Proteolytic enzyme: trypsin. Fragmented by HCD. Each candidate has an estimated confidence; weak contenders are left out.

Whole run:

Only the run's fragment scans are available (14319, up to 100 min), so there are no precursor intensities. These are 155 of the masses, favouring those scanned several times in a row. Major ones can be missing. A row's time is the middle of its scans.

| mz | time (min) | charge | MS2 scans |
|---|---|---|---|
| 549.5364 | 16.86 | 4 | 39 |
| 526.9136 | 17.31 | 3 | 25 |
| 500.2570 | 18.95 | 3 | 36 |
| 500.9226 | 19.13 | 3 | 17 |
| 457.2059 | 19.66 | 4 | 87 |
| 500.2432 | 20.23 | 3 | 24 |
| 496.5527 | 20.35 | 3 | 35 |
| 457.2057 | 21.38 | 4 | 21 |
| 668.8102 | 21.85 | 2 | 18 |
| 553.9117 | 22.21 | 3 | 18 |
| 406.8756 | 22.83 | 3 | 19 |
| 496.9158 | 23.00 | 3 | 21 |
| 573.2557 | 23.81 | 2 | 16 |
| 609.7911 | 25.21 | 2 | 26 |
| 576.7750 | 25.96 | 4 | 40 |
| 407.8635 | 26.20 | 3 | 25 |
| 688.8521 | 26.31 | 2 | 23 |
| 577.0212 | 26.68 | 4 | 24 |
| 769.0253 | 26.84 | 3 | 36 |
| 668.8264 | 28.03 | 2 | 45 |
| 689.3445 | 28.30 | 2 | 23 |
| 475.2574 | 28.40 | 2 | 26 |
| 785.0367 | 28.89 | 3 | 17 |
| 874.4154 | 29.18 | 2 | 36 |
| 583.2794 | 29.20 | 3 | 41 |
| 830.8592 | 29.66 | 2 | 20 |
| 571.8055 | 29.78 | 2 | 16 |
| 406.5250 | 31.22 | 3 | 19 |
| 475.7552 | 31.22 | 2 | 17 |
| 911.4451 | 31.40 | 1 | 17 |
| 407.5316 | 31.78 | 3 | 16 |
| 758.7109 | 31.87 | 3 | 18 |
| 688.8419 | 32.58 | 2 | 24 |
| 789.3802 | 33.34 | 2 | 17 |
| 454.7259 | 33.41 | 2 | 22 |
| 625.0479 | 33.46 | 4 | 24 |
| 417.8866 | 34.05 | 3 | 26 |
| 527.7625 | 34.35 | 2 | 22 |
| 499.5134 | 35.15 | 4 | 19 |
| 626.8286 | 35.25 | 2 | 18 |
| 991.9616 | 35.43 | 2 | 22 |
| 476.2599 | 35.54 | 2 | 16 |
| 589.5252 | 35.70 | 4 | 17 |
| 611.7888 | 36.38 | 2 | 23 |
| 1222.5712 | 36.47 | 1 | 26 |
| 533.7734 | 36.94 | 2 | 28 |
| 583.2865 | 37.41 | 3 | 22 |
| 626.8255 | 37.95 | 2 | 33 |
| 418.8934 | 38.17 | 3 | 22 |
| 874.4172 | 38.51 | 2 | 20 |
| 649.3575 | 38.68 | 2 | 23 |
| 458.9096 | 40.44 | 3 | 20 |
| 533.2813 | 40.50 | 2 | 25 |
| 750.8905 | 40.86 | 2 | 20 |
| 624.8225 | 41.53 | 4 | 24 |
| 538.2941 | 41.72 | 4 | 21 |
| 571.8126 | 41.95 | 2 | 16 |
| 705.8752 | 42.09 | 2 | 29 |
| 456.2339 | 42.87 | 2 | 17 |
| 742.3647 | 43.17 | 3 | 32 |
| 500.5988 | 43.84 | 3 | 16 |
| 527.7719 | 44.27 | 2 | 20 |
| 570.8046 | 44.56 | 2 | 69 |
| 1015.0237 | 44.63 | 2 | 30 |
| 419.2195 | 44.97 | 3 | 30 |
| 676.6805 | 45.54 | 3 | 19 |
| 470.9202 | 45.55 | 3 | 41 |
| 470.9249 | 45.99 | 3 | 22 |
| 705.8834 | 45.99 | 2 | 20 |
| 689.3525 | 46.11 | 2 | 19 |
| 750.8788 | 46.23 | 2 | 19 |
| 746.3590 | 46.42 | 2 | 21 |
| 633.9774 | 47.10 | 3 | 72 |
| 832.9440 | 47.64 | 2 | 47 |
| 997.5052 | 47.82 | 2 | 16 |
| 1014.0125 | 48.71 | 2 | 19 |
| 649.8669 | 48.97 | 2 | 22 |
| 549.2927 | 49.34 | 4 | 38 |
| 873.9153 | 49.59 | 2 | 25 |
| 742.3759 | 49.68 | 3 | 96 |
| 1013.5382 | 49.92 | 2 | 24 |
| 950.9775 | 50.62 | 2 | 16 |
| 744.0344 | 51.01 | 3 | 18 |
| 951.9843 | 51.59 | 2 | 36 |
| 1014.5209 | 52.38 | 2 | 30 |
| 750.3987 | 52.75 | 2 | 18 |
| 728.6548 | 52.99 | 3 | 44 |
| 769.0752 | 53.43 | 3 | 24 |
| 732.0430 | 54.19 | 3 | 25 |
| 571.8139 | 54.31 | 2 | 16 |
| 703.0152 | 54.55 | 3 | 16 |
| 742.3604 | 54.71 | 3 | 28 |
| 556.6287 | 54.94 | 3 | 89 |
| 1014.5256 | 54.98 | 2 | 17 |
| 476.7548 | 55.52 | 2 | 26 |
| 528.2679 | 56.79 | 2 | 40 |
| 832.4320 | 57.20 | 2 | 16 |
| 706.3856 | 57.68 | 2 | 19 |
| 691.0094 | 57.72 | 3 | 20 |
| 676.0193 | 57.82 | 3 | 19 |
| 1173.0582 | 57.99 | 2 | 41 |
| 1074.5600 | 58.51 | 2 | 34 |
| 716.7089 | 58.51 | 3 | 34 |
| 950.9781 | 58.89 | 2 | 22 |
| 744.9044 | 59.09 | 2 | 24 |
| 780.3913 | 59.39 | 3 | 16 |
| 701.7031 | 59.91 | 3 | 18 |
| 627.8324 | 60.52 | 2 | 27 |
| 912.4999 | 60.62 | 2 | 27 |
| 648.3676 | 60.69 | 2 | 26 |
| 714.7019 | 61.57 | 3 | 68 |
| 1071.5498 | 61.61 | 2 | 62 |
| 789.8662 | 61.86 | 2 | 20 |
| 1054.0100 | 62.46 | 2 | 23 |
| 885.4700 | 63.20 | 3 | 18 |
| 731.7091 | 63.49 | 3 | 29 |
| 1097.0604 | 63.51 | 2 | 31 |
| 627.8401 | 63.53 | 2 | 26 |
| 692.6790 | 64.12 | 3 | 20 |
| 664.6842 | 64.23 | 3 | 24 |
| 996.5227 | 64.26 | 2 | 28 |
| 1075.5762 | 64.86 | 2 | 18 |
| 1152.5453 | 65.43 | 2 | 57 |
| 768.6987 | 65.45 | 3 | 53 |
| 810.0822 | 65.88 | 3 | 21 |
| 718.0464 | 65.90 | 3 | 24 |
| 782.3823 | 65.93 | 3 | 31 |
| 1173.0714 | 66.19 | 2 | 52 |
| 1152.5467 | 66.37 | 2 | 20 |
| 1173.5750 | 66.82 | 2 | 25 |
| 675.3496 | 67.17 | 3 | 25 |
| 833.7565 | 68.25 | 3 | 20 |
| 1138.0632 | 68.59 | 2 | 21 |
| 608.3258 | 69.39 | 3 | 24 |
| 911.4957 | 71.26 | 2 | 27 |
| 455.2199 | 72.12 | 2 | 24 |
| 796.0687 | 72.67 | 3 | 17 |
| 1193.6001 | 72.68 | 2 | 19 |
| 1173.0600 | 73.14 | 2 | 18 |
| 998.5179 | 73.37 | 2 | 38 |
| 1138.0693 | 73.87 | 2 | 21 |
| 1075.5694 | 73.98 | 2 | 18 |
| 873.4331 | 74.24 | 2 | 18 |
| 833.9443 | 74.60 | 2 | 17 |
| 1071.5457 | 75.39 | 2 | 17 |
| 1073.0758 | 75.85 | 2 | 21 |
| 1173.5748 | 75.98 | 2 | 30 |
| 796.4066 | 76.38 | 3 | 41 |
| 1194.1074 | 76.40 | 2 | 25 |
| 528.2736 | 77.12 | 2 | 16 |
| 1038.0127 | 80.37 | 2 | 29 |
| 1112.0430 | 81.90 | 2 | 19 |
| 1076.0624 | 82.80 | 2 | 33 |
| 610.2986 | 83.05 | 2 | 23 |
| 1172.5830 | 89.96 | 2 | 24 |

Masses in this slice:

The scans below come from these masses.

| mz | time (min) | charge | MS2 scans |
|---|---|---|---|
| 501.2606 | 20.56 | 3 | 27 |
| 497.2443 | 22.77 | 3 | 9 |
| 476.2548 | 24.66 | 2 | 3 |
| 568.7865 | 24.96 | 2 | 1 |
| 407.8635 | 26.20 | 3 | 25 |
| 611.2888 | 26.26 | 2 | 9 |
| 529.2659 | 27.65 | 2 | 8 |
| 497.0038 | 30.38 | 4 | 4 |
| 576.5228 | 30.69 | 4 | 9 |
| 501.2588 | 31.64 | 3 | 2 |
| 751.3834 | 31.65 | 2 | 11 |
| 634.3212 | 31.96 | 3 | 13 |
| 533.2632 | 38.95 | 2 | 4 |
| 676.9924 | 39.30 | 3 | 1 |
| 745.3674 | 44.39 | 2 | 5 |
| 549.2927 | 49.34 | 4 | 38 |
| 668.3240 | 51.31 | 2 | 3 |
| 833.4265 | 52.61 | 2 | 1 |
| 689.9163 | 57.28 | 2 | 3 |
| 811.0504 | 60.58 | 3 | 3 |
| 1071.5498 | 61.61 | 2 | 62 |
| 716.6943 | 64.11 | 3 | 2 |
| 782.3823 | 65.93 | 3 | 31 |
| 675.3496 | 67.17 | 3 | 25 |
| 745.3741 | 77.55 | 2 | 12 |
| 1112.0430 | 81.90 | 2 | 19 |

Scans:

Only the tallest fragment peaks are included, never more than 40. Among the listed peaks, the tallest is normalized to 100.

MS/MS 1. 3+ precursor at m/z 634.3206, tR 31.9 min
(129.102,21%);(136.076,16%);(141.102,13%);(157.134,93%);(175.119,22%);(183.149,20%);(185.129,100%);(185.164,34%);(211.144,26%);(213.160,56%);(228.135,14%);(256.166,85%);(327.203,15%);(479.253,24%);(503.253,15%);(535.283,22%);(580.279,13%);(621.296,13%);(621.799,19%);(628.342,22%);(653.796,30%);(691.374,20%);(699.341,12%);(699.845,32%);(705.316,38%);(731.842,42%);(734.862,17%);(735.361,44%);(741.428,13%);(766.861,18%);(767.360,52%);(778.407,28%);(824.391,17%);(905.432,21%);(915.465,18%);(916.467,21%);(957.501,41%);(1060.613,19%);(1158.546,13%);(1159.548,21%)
Ions assigned:
- y1, 175.119
- y5, 535.283
- y7, 691.374
- y8, 778.407
- y9, 915.465
- y12, 1158.546
- y16++, 766.861
- b2, 185.129
- b3, 256.166
- y16-CH4SO++, 734.862
- a2, 157.134
- internal-AGV, 228.135
- y9 isotope, 916.467
Candidate: ALAIAGVM[Oxidation]GGEHSGVSATTR
Chance of being right: 90%

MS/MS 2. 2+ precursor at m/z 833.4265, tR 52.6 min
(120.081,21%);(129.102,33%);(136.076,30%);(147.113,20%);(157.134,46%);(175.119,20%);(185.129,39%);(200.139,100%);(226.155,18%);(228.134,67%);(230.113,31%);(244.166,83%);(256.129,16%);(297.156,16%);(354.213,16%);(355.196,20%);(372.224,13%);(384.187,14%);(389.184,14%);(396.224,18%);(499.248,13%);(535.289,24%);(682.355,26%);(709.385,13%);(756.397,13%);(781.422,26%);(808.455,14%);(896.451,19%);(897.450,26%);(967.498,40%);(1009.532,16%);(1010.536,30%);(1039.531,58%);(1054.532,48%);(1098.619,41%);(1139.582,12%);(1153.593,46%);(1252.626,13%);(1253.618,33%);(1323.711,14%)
Ions assigned:
- y1, 147.113
- y2, 244.166
- y3, 372.224
- y4, 535.289
- y5, 682.355
- y6, 781.422
- y7, 896.451
- y8, 1009.532
- y10, 1252.626
- b2, 185.129
- y1-H2O, 129.102
- y2-H2O, 226.155
- y3-H2O, 354.213
- y3-NH3, 355.196
- b4-H2O, 396.224
- a2, 157.134
- internal-YQP, 389.184
- immonium F, 120.081
- immonium Y, 136.076
Candidate: ALTQNELDVFYQPK
Chance of being right: 99%

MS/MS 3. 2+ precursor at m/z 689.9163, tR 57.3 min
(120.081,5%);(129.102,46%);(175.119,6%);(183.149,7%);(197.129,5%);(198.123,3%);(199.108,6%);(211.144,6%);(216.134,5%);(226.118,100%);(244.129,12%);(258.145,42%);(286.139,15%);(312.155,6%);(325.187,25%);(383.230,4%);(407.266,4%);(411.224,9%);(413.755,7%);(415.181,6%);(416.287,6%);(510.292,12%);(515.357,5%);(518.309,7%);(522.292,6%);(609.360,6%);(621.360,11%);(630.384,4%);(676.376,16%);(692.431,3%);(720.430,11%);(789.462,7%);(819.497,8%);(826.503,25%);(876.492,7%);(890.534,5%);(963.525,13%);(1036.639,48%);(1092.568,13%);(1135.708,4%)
Ions assigned:
- y4, 510.292
- y9, 1036.639
- y10, 1135.708
- b2, 244.129
- y1-H2O, 129.102
- y7-H2O, 819.497
- b2-H2O, 226.118
- b3-H2O, 325.187
- a2, 216.134
- internal-DVA, 286.139
Candidate: KDVAKTLLLYSK
Chance of being right: 70%
Alternative assignments: something else (30%)

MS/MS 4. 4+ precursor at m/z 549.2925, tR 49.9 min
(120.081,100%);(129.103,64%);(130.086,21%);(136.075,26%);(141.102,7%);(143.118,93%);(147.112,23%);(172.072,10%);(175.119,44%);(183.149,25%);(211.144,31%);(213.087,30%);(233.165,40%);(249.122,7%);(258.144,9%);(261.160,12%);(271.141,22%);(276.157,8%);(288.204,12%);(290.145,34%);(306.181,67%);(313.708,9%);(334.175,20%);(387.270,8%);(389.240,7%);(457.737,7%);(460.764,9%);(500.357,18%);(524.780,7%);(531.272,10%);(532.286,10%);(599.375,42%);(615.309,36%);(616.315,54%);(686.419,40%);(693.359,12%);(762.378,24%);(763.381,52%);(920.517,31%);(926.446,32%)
Ions assigned:
- y1, 147.112
- y2, 276.157
- y3, 389.240
- y5, 599.375
- y8, 920.517
- y8++, 460.764
- y1-H2O, 129.103
- y1-NH3, 130.086
- y2-H2O, 258.144
- internal-PSHPL, 532.286
- immonium F, 120.081
Candidate: VPDSKPIFEFNPSHPLIEK
Chance of being right: 90%

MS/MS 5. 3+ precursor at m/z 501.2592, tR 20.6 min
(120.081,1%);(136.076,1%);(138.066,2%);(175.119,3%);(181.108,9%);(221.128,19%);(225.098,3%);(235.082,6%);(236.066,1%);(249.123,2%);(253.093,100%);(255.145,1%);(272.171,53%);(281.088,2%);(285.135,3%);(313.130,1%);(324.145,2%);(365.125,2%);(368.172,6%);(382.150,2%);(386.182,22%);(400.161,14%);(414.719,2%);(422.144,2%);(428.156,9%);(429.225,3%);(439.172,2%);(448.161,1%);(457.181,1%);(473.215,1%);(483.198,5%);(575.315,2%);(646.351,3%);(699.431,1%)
Ions assigned:
- y5, 575.315
- y6, 646.351
Candidate: QAAAAGLC[Carbamidomethyl]LAEIGEK
Chance of being right: 55%
Alternative assignments: RYSYERLDGSVR isolated at M+1 (5%); something else (40%)
Another sequence also explains some of the peaks.

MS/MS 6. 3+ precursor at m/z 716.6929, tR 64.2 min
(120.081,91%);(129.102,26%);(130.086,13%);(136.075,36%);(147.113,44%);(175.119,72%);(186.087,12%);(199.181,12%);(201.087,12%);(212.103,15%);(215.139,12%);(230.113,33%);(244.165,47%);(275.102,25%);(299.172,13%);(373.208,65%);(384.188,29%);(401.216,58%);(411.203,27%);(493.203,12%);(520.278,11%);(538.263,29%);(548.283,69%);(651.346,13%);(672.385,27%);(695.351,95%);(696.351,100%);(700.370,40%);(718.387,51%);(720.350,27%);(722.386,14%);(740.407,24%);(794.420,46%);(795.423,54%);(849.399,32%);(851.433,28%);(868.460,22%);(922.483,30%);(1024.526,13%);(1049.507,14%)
Ions assigned:
- y1, 175.119
- y3, 401.216
- y4, 548.283
- y5, 695.351
- y6, 794.420
- y7, 922.483
- b2, 186.087
- b3, 299.172
- b8, 868.460
- y3-NH3, 384.188
- b5-NH3, 538.263
- b6-NH3, 651.346
- b7-NH3, 722.386
- b8-NH3, 851.433
- internal-AE, 201.087
- internal-TQ-H2O, 212.103
- internal-TQ, 230.113
- immonium F, 120.081
Candidate: QGLQQLAEEGATQVFFPER
Chance of being right: 99%

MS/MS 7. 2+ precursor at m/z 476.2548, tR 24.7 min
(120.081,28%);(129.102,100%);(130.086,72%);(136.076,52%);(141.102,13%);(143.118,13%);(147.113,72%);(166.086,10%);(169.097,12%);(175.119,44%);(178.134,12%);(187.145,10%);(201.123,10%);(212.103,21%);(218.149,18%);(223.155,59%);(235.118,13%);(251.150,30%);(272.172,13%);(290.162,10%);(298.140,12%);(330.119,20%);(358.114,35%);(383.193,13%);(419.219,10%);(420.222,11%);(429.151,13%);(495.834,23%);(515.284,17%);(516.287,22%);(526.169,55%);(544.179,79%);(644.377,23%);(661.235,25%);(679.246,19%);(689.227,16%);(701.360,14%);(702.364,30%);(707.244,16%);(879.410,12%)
Ions assigned:
- y1, 147.113
- y2, 218.149
- y5, 515.284
- y6, 701.360
- b2, 251.150
- y1-H2O, 129.102
- y1-NH3, 130.086
- y2-NH3, 201.123
- b3-H2O, 419.219
- a2, 223.155
- internal-PAE, 298.140
Candidate: HIWPAEAK
Chance of being right: 99%

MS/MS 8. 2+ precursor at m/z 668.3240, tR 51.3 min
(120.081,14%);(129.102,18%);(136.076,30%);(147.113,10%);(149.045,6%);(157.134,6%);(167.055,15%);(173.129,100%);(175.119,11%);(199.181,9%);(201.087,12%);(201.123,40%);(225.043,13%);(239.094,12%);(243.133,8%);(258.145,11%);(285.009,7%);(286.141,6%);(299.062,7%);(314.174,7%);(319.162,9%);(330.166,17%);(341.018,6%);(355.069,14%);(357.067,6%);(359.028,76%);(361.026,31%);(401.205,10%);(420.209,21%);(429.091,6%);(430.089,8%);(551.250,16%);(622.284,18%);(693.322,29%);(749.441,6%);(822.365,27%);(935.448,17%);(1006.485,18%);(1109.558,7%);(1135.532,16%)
Ions assigned:
- y1, 147.113
- y3, 319.162
- y4, 420.209
- y5, 551.250
- y6, 622.284
- y7, 693.322
- y8, 822.365
- y9, 935.448
- y10, 1006.485
- y11, 1135.532
- b2, 201.123
- b3, 330.166
- b4, 401.205
- y1-H2O, 129.102
- a2, 173.129
- internal-EA, 201.087
- internal-IE, 243.133
Candidate: SIEALEAAMTGDK
Chance of being right: 99%

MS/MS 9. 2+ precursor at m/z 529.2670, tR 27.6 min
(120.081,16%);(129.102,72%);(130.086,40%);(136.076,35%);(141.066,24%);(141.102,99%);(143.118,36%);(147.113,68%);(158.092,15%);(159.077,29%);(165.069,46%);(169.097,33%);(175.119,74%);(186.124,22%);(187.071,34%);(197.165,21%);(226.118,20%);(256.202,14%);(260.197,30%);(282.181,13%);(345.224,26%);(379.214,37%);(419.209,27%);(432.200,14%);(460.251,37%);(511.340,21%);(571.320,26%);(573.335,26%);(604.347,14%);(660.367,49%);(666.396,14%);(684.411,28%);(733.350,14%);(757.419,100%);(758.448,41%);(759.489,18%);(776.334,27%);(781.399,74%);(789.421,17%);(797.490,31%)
Ions assigned:
- y1, 175.119
- y3, 345.224
- y4, 460.251
- y5, 573.335
- y6, 660.367
- y7, 757.419
- y7++, 379.214
- b2, 187.071
- y1-NH3, 158.092
- a2, 159.077
Candidate: GENPSIDAVR
Chance of being right: 99%

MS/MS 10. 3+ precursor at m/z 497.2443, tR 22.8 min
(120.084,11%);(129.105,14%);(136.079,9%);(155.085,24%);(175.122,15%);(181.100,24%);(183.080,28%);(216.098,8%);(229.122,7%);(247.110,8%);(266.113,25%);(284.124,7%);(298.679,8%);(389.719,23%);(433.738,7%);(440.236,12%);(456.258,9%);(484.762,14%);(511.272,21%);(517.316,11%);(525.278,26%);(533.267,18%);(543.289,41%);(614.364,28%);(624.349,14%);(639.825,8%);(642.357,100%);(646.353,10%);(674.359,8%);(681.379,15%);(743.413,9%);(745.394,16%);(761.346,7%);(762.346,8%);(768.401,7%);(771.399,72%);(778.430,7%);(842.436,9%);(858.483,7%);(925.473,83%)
Ions assigned:
- y1, 175.122
- y5, 674.359
- y6, 745.394
- y7, 858.483
Candidate: GQVMDTLAEIQER
Chance of being right: 90%

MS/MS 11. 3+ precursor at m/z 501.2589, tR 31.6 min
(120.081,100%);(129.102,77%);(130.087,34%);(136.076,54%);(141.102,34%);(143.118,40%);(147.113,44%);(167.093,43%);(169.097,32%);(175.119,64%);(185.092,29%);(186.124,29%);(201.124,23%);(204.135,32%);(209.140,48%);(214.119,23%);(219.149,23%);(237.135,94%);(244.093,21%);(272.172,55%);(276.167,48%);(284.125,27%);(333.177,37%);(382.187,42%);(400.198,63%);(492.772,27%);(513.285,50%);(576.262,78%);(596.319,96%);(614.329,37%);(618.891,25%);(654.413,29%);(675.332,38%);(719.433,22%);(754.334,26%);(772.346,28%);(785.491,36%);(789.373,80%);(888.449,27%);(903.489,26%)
Ions assigned:
- y1, 147.113
- y3, 333.177
- y3++, 167.093
- y5, 576.262
- y6, 675.332
- y7, 789.373
- y8, 888.449
- b2, 237.135
- b3, 400.198
- b4, 513.285
- b5, 614.329
- y1-H2O, 129.102
- y1-NH3, 130.087
- y7-NH3, 772.346
- b3-H2O, 382.187
- b5-H2O, 596.319
- a2, 209.140
- internal-VN-CO, 186.124
- internal-TV, 201.124
- internal-VN, 214.119
- internal-NE, 244.093
- immonium Y, 136.076
Candidate: HVYITVNVNEGEK
Chance of being right: 99%

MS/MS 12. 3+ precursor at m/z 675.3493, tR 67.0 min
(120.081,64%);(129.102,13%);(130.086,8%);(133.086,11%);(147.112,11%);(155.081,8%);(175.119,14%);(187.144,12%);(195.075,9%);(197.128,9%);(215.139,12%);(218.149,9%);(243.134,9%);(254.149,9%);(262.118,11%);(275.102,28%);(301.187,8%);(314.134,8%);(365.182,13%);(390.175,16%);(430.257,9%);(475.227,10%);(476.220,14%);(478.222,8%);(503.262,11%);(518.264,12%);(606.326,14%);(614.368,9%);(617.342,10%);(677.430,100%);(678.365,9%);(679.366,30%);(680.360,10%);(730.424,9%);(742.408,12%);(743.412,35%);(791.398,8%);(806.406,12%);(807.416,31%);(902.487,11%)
Ions assigned:
- y1, 147.112
- y2, 218.149
- y3, 365.182
- y5, 606.326
- y7, 806.406
- b2, 262.118
- b3, 390.175
- b4, 503.262
- y1-H2O, 129.102
- y1-NH3, 130.086
- y3-CH4SO, 301.187
- y4-NH3, 476.220
- y7-CH4SO, 742.408
- immonium F, 120.081
Candidate: FNQIGTLTETLEAIQM[Oxidation]AK
Chance of being right: 90%

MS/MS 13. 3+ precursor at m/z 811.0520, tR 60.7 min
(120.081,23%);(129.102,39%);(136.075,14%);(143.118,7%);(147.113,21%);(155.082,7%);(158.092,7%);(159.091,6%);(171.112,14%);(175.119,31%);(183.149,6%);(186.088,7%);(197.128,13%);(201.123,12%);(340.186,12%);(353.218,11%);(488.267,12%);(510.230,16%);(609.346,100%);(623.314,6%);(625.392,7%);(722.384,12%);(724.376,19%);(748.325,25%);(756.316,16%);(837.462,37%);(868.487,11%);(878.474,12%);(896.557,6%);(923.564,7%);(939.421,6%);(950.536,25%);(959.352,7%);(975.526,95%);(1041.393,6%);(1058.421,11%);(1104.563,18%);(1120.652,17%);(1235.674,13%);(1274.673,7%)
Ions assigned:
- y1, 175.119
- y4, 510.230
- y5, 623.314
- y6, 722.384
- y8, 878.474
- y9, 975.526
- y9++, 488.267
- y10, 1104.563
- y12, 1274.673
- b8, 959.352
- b9, 1058.421
- y1-NH3, 158.092
- b9-NH3, 1041.393
- internal-PGVV, 353.218
- immonium Y, 136.075
- immonium W, 159.091
Candidate: EQWDDGNNVVAVEPGVVIGYDR
Chance of being right: 90%

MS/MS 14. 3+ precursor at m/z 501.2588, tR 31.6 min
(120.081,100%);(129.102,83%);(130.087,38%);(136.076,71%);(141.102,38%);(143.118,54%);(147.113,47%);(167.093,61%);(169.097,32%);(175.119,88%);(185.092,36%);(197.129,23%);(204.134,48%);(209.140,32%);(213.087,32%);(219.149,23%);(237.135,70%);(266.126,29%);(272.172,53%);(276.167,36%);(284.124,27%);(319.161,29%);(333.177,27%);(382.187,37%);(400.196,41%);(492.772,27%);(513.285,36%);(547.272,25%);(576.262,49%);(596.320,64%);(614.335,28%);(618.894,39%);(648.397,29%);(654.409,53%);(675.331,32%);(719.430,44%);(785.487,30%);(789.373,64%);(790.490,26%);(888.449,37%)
The same precursor as scan 11 and at about the same time. Shared peaks include that scan's b5, y1, y3, y3++, y5, y6, y7 and y8.
Ions assigned:
- y1, 147.113
- y3, 333.177
- y3++, 167.093
- y5, 576.262
- y6, 675.331
- y7, 789.373
- y8, 888.449
- b2, 237.135
- b3, 400.196
- b4, 513.285
- b5, 614.335
- y1-H2O, 129.102
- y1-NH3, 130.087
- b3-H2O, 382.187
- b5-H2O, 596.320
- a2, 209.140
- immonium Y, 136.076
Candidate: HVYITVNVNEGEK
Chance of being right: 99%

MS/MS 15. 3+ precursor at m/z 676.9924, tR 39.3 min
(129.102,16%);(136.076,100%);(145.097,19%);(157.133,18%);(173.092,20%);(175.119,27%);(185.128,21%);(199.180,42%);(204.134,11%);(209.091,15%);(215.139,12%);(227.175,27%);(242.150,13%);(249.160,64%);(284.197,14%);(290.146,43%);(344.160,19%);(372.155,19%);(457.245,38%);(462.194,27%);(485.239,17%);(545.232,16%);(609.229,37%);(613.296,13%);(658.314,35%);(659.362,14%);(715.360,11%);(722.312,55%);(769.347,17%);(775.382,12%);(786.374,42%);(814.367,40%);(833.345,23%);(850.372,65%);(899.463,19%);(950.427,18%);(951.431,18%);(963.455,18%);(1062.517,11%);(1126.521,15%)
Ions assigned:
- y1, 175.119
- immonium Y, 136.076
Candidate: VEAIVAHEYFHNWSGNR
Chance of being right: 55%
Alternative assignments: AIGDTQASSHTRDDVQTAR (5%); something else (40%)
Another sequence also explains some of the peaks.

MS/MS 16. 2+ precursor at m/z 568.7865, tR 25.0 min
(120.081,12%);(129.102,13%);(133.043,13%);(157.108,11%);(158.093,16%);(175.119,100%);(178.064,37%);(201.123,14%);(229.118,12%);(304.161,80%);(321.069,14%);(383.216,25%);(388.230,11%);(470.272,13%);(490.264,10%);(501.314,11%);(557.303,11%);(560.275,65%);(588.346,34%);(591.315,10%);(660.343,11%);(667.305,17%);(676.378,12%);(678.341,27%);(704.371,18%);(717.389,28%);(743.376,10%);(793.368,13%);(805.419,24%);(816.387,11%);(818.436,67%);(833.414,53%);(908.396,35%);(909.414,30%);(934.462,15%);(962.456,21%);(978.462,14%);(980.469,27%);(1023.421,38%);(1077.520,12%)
Ions assigned:
- y1, 175.119
- y2, 304.161
- y5, 667.305
- y8, 980.469
- b4, 470.272
- b5, 557.303
- b6, 704.371
- b7, 833.414
- b8, 962.456
- y1-H2O, 157.108
- y1-NH3, 158.093
- b7-NH3, 816.387
- a6, 676.378
- a7, 805.419
- a8, 934.462
- prec-NH3++, 560.275
- immonium F, 120.081
Candidate: RALESFEER
Chance of being right: 99%

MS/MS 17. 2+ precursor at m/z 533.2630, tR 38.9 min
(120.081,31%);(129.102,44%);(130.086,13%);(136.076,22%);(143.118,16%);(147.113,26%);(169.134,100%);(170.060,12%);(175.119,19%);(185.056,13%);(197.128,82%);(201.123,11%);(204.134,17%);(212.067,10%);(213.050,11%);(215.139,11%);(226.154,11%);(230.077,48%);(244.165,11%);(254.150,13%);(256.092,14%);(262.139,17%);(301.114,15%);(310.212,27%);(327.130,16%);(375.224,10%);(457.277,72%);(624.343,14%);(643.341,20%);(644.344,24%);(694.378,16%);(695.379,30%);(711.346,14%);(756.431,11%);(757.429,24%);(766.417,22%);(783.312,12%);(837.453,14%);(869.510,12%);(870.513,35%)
Ions assigned:
- y1, 147.113
- y2, 262.139
- y3, 375.224
- y6, 694.378
- b2, 230.077
- b3, 301.114
- y1-H2O, 129.102
- y1-NH3, 130.086
- b2-H2O, 212.067
- b2-NH3, 213.050
- immonium F, 120.081
Candidate: DNAAAFTLDK
Chance of being right: 99%

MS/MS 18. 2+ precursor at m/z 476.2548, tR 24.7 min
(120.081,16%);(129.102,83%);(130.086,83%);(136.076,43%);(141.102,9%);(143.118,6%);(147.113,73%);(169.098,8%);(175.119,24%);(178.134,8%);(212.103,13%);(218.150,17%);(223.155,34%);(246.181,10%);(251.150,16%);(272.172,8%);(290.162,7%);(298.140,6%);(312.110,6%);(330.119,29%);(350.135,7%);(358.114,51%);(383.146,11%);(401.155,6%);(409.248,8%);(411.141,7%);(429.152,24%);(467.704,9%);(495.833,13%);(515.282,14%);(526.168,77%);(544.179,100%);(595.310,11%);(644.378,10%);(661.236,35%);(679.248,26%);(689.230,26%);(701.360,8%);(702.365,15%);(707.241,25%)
The same precursor as scan 7 and at about the same time. Recurring here: that scan's b2, y1, y2, y5 and y6.
Ions assigned:
- y1, 147.113
- y2, 218.150
- y5, 515.282
- y6, 701.360
- b2, 251.150
- y1-H2O, 129.102
- y1-NH3, 130.086
- a2, 223.155
- internal-PAE, 298.140
Candidate: HIWPAEAK
Chance of being right: 98%

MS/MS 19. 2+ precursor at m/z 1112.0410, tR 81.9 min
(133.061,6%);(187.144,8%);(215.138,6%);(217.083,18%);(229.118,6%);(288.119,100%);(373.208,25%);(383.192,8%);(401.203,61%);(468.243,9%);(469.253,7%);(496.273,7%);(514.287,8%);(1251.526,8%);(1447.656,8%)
Ions assigned:
- y1, 133.061
- b2, 217.083
- b3, 288.119
- b4, 401.203
- b5, 514.287
- y2-NH3, 229.118
- b4-H2O, 383.192
- b5-H2O, 496.273
- a4, 373.208
- internal-LT-CO, 187.144
- internal-LT, 215.138
- internal-PLEQ, 468.243
Candidate: SEALIPLEQFYNDAGDLTIN
Chance of being right: 90%

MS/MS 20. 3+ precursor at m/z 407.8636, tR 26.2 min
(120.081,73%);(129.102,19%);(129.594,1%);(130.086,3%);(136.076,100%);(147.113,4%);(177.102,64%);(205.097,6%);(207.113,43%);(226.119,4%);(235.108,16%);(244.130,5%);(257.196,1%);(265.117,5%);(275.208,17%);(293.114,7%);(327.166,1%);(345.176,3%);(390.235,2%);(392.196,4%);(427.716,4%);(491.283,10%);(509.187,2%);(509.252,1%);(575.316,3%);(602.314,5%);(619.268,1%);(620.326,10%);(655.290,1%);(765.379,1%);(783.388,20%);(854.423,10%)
Ions assigned:
- y1, 147.113
- y2, 275.208
- y3, 390.235
- y4, 491.283
- y5, 620.326
- y6, 783.388
- y6++, 392.196
- y7, 854.423
- y7++, 427.716
- y8++, 509.252
- b2, 205.097
- y1-H2O, 129.102
- y1-NH3, 130.086
- y2-H2O, 257.196
- y2-NH3++, 129.594
- y5-H2O, 602.314
- y6-H2O, 765.379
- a2, 177.102
- internal-YA-CO, 207.113
- internal-YA, 235.108
- internal-DK, 244.130
- internal-YE-CO, 265.117
- internal-YE, 293.114
- internal-TDK-H2O, 327.166
- internal-TDK, 345.176
- internal-YETD, 509.187
- immonium F, 120.081
- immonium Y, 136.076
Candidate: GFYAYETDKK
Chance of being right: 99%

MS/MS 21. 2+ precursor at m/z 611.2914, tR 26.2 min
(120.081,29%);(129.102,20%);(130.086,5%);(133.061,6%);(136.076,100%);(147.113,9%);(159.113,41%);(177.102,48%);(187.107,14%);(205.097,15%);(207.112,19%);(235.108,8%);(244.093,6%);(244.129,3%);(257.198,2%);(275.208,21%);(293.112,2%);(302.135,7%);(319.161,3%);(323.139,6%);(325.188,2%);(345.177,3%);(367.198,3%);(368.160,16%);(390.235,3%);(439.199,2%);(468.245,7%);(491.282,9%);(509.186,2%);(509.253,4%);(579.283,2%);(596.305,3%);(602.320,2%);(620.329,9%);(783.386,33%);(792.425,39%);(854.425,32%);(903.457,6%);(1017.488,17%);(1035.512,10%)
The same neutral mass as scan 20, at another charge and at about the same time. Shared peaks include scan 20's y1, y2, y3, y4, y5, y6, y7 and y8++.
Ions assigned:
- y1, 147.113
- y2, 275.208
- y3, 390.235
- y4, 491.282
- y5, 620.329
- y6, 783.386
- y7, 854.425
- y8, 1017.488
- y8++, 509.253
- b2, 205.097
- b3, 368.160
- b4, 439.199
- y1-H2O, 129.102
- y1-NH3, 130.086
- y2-H2O, 257.198
- y5-H2O, 602.320
- a2, 177.102
- internal-YA-CO, 207.112
- internal-YA, 235.108
- internal-DK, 244.129
- internal-YE, 293.112
- internal-TDK, 345.177
- internal-YETD, 509.186
- immonium F, 120.081
- immonium Y, 136.076
Candidate: GFYAYETDKK
Chance of being right: 99%

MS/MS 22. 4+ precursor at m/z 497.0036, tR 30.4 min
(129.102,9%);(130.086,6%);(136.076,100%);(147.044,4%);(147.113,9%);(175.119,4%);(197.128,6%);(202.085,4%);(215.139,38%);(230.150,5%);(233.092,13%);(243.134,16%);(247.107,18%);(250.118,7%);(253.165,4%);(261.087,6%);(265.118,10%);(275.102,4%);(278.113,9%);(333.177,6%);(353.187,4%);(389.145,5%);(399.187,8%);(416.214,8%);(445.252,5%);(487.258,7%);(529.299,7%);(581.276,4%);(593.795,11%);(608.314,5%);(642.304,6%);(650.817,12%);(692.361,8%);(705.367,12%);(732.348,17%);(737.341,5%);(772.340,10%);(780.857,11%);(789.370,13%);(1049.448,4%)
Ions assigned:
- y1, 175.119
- y4, 445.252
- y5, 608.314
- y6, 705.367
- y6++, 353.187
- y10++, 581.276
- b2-NH3, 253.165
- immonium Y, 136.076
Candidate: IRPDKDVDGFHPYNVGR
Chance of being right: 90%

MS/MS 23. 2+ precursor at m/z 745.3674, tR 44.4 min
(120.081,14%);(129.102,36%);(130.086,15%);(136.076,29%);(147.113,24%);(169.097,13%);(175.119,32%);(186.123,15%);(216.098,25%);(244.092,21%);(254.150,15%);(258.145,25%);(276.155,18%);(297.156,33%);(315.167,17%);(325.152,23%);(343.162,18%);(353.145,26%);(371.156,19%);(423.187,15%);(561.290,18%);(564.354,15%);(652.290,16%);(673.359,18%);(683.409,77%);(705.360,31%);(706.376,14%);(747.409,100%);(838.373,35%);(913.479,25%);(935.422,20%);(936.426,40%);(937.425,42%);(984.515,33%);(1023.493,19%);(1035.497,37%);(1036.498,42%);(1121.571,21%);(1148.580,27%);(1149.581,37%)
Ions assigned:
- y1, 175.119
- y6, 705.360
- y8, 935.422
- b3, 244.092
- b4, 343.162
- b4-H2O, 325.152
- a3, 216.098
- a4, 315.167
Candidate: EGGVLVDDC[Carbamidomethyl]AIVSR
Chance of being right: 90%

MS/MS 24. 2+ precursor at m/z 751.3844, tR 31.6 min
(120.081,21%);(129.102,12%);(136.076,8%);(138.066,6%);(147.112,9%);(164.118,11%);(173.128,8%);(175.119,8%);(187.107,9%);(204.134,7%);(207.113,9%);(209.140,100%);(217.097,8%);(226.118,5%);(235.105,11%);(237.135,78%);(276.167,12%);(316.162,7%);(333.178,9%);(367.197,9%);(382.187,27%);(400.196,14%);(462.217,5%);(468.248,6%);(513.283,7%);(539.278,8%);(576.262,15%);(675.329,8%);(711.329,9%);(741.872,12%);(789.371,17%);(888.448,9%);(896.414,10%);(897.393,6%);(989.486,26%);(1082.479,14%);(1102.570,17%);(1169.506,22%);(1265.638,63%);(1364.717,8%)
Same neutral mass as scan 14, at another charge and at about the same time. Shared peaks include that scan's b3, b4, y1, y3, y5, y6, y7 and y8.
Ions assigned:
- y1, 147.112
- y3, 333.178
- y4, 462.217
- y5, 576.262
- y6, 675.329
- y7, 789.371
- y8, 888.448
- y9, 989.486
- y10, 1102.570
- y11, 1265.638
- y12, 1364.717
- b2, 237.135
- b3, 400.196
- b4, 513.283
- y1-H2O, 129.102
- b3-H2O, 382.187
- a2, 209.140
- immonium Y, 136.076
Candidate: HVYITVNVNEGEK
Chance of being right: 98%

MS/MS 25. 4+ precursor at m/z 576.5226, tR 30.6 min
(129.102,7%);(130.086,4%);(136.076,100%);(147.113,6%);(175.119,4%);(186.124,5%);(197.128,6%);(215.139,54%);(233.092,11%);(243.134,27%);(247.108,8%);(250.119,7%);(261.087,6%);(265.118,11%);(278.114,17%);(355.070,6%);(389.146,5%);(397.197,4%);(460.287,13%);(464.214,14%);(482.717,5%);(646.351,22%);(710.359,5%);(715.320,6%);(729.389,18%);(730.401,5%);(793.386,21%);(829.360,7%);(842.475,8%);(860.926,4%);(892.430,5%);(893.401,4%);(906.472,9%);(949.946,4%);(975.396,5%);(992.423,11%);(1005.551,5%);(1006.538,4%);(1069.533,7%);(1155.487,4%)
Ions assigned:
- y1, 147.113
- y3, 460.287
- y5, 646.351
- y6, 793.386
- y6++, 397.197
- y7, 906.472
- y8, 1069.533
- y11++, 710.359
- y14++, 892.430
- b2, 243.134
- b13++, 829.360
- y1-H2O, 129.102
- y1-NH3, 130.086
- y6-CH4SO, 729.389
- y7-CH4SO, 842.475
- a2, 215.139
- internal-YN-CO, 250.119
- internal-YN, 278.114
- immonium Y, 136.076
Candidate: LEYNYNSHNVYIM[Oxidation]ADK[Carbamidomethyl]QK
Chance of being right: 70%
Alternative assignments: something else (30%)

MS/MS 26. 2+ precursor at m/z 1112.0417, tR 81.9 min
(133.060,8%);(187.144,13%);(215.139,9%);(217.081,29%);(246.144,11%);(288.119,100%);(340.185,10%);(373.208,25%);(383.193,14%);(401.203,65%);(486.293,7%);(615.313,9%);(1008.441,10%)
Same precursor as scan 19 and at about the same time. Shared peaks include that scan's b2, b3, b4 and y1.
Ions assigned:
- y1, 133.060
- y2, 246.144
- b2, 217.081
- b3, 288.119
- b4, 401.203
- b4-H2O, 383.193
- a4, 373.208
- internal-LT-CO, 187.144
- internal-LT, 215.139
- internal-PLE, 340.185
- internal-PLEQF, 615.313
Candidate: SEALIPLEQFYNDAGDLTIN
Chance of being right: 90%

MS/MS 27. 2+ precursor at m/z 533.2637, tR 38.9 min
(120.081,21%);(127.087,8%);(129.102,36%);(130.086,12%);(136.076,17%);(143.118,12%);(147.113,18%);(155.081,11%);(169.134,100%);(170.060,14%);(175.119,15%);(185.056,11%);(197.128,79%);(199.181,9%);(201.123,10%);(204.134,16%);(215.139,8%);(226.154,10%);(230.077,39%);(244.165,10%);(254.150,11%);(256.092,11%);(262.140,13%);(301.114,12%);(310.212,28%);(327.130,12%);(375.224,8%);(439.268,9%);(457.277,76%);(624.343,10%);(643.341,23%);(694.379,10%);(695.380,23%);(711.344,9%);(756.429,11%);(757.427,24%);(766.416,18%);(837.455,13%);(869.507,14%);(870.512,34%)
The same precursor as scan 17 and at about the same time. Shared peaks include scan 17's b2, b3, y1, y2, y3 and y6.
Ions assigned:
- y1, 147.113
- y2, 262.140
- y3, 375.224
- y6, 694.379
- b2, 230.077
- b3, 301.114
- y1-H2O, 129.102
- y1-NH3, 130.086
- immonium F, 120.081
Candidate: DNAAAFTLDK
Chance of being right: 99%

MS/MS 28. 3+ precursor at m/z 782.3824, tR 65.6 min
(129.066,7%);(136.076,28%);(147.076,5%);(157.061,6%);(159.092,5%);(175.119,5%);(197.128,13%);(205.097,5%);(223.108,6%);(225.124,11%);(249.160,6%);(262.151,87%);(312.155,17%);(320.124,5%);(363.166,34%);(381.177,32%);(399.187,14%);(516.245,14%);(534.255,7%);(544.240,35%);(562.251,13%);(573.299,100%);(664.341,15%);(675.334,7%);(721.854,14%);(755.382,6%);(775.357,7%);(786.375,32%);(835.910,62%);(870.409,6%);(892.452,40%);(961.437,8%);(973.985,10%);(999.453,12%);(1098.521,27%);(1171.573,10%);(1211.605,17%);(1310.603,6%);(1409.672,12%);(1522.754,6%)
Ions assigned:
- y1, 175.119
- y2, 262.151
- y5, 573.299
- y7, 775.357
- y8, 961.437
- y10, 1171.573
- y11++, 664.341
- y12++, 721.854
- y13++, 786.375
- y14++, 835.910
- y15++, 892.452
- y16++, 973.985
- b2, 225.124
- b3, 312.155
- b4, 399.187
- b5, 562.251
- b6, 675.334
- b4-H2O, 381.177
- b5-H2O, 544.240
- a2, 197.128
- a5, 534.255
- immonium Y, 136.076
- immonium W, 159.092
Candidate: [Gln->pyro-Glu]-QISSYIVEDRPIWSDPVDSR
Chance of being right: 99%

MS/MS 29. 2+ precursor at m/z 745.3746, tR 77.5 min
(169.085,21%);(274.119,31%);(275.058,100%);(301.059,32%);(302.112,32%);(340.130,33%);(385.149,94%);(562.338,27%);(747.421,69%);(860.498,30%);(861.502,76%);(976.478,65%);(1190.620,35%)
Ions assigned:
- y6, 747.421
- y7, 860.498
- b2, 302.112
- a2, 274.119
Candidate: DWNDVIWAITTR
Chance of being right: 90%

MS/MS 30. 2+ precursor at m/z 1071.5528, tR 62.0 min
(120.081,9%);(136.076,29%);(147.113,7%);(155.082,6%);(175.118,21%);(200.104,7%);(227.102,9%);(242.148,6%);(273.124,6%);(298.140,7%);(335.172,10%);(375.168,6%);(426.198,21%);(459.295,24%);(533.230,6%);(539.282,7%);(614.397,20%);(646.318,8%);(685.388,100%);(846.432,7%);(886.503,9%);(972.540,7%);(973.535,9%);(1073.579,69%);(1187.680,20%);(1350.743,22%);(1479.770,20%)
Ions assigned:
- y1, 147.113
- y4, 459.295
- y6, 685.388
- y9, 972.540
- y10, 1073.579
- b3, 200.104
- b7-H2O, 646.318
- internal-PE, 227.102
- internal-QL, 242.148
- internal-PEA, 298.140
- internal-PEAQ, 426.198
- internal-PEAQL, 539.282
- immonium Y, 136.076
Candidate: AAGYTSIEYITSSLPEAQLK
Chance of being right: 90%

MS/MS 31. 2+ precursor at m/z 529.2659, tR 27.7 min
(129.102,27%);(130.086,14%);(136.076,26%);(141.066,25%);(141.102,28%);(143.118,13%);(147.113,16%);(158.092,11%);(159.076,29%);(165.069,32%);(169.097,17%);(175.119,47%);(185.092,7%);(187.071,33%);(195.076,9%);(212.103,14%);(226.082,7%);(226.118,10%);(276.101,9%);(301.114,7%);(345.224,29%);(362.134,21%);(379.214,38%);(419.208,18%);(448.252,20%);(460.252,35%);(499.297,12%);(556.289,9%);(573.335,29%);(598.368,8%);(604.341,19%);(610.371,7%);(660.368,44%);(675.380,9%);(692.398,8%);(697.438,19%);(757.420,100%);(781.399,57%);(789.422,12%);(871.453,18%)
Same precursor as scan 9 and at about the same time. The peaks in common include scan 9's b2, y1, y3, y4, y5, y6, y7 and y7++.
Ions assigned:
- y1, 175.119
- y3, 345.224
- y4, 460.252
- y5, 573.335
- y6, 660.368
- y7, 757.420
- y7++, 379.214
- b2, 187.071
- b3, 301.114
- y1-NH3, 158.092
- a2, 159.076
- internal-PS, 185.092
- internal-NP, 212.103
Candidate: GENPSIDAVR
Chance of being right: 99%

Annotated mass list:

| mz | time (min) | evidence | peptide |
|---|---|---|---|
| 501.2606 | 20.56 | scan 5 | QAAAAGLC[Carbamidomethyl]LAEIGEK (uncertain) |
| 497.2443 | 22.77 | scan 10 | GQVMDTLAEIQER |
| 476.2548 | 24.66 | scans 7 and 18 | HIWPAEAK |
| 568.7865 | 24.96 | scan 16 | RALESFEER |
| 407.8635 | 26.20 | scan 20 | GFYAYETDKK |
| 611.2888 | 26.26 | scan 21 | GFYAYETDKK |
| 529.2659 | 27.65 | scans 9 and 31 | GENPSIDAVR |
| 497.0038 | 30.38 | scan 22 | IRPDKDVDGFHPYNVGR |
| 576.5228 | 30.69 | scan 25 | LEYNYNSHNVYIM[Oxidation]ADK[Carbamidomethyl]QK (uncertain) |
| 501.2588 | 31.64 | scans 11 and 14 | HVYITVNVNEGEK |
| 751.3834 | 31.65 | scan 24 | HVYITVNVNEGEK |
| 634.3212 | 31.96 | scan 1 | ALAIAGVM[Oxidation]GGEHSGVSATTR |
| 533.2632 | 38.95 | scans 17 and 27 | DNAAAFTLDK |
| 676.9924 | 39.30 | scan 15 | VEAIVAHEYFHNWSGNR (uncertain) |
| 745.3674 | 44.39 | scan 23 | EGGVLVDDC[Carbamidomethyl]AIVSR |
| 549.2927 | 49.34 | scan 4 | VPDSKPIFEFNPSHPLIEK |
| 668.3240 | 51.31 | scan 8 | SIEALEAAMTGDK |
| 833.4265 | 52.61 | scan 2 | ALTQNELDVFYQPK |
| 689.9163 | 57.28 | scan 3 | KDVAKTLLLYSK (uncertain) |
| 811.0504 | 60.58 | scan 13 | EQWDDGNNVVAVEPGVVIGYDR |
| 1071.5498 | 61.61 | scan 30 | AAGYTSIEYITSSLPEAQLK |
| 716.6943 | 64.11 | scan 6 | QGLQQLAEEGATQVFFPER |
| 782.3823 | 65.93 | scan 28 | [Gln->pyro-Glu]-QISSYIVEDRPIWSDPVDSR |
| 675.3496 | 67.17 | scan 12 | FNQIGTLTETLEAIQM[Oxidation]AK |
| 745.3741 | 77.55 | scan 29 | DWNDVIWAITTR |
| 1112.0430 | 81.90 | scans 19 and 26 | SEALIPLEQFYNDAGDLTIN |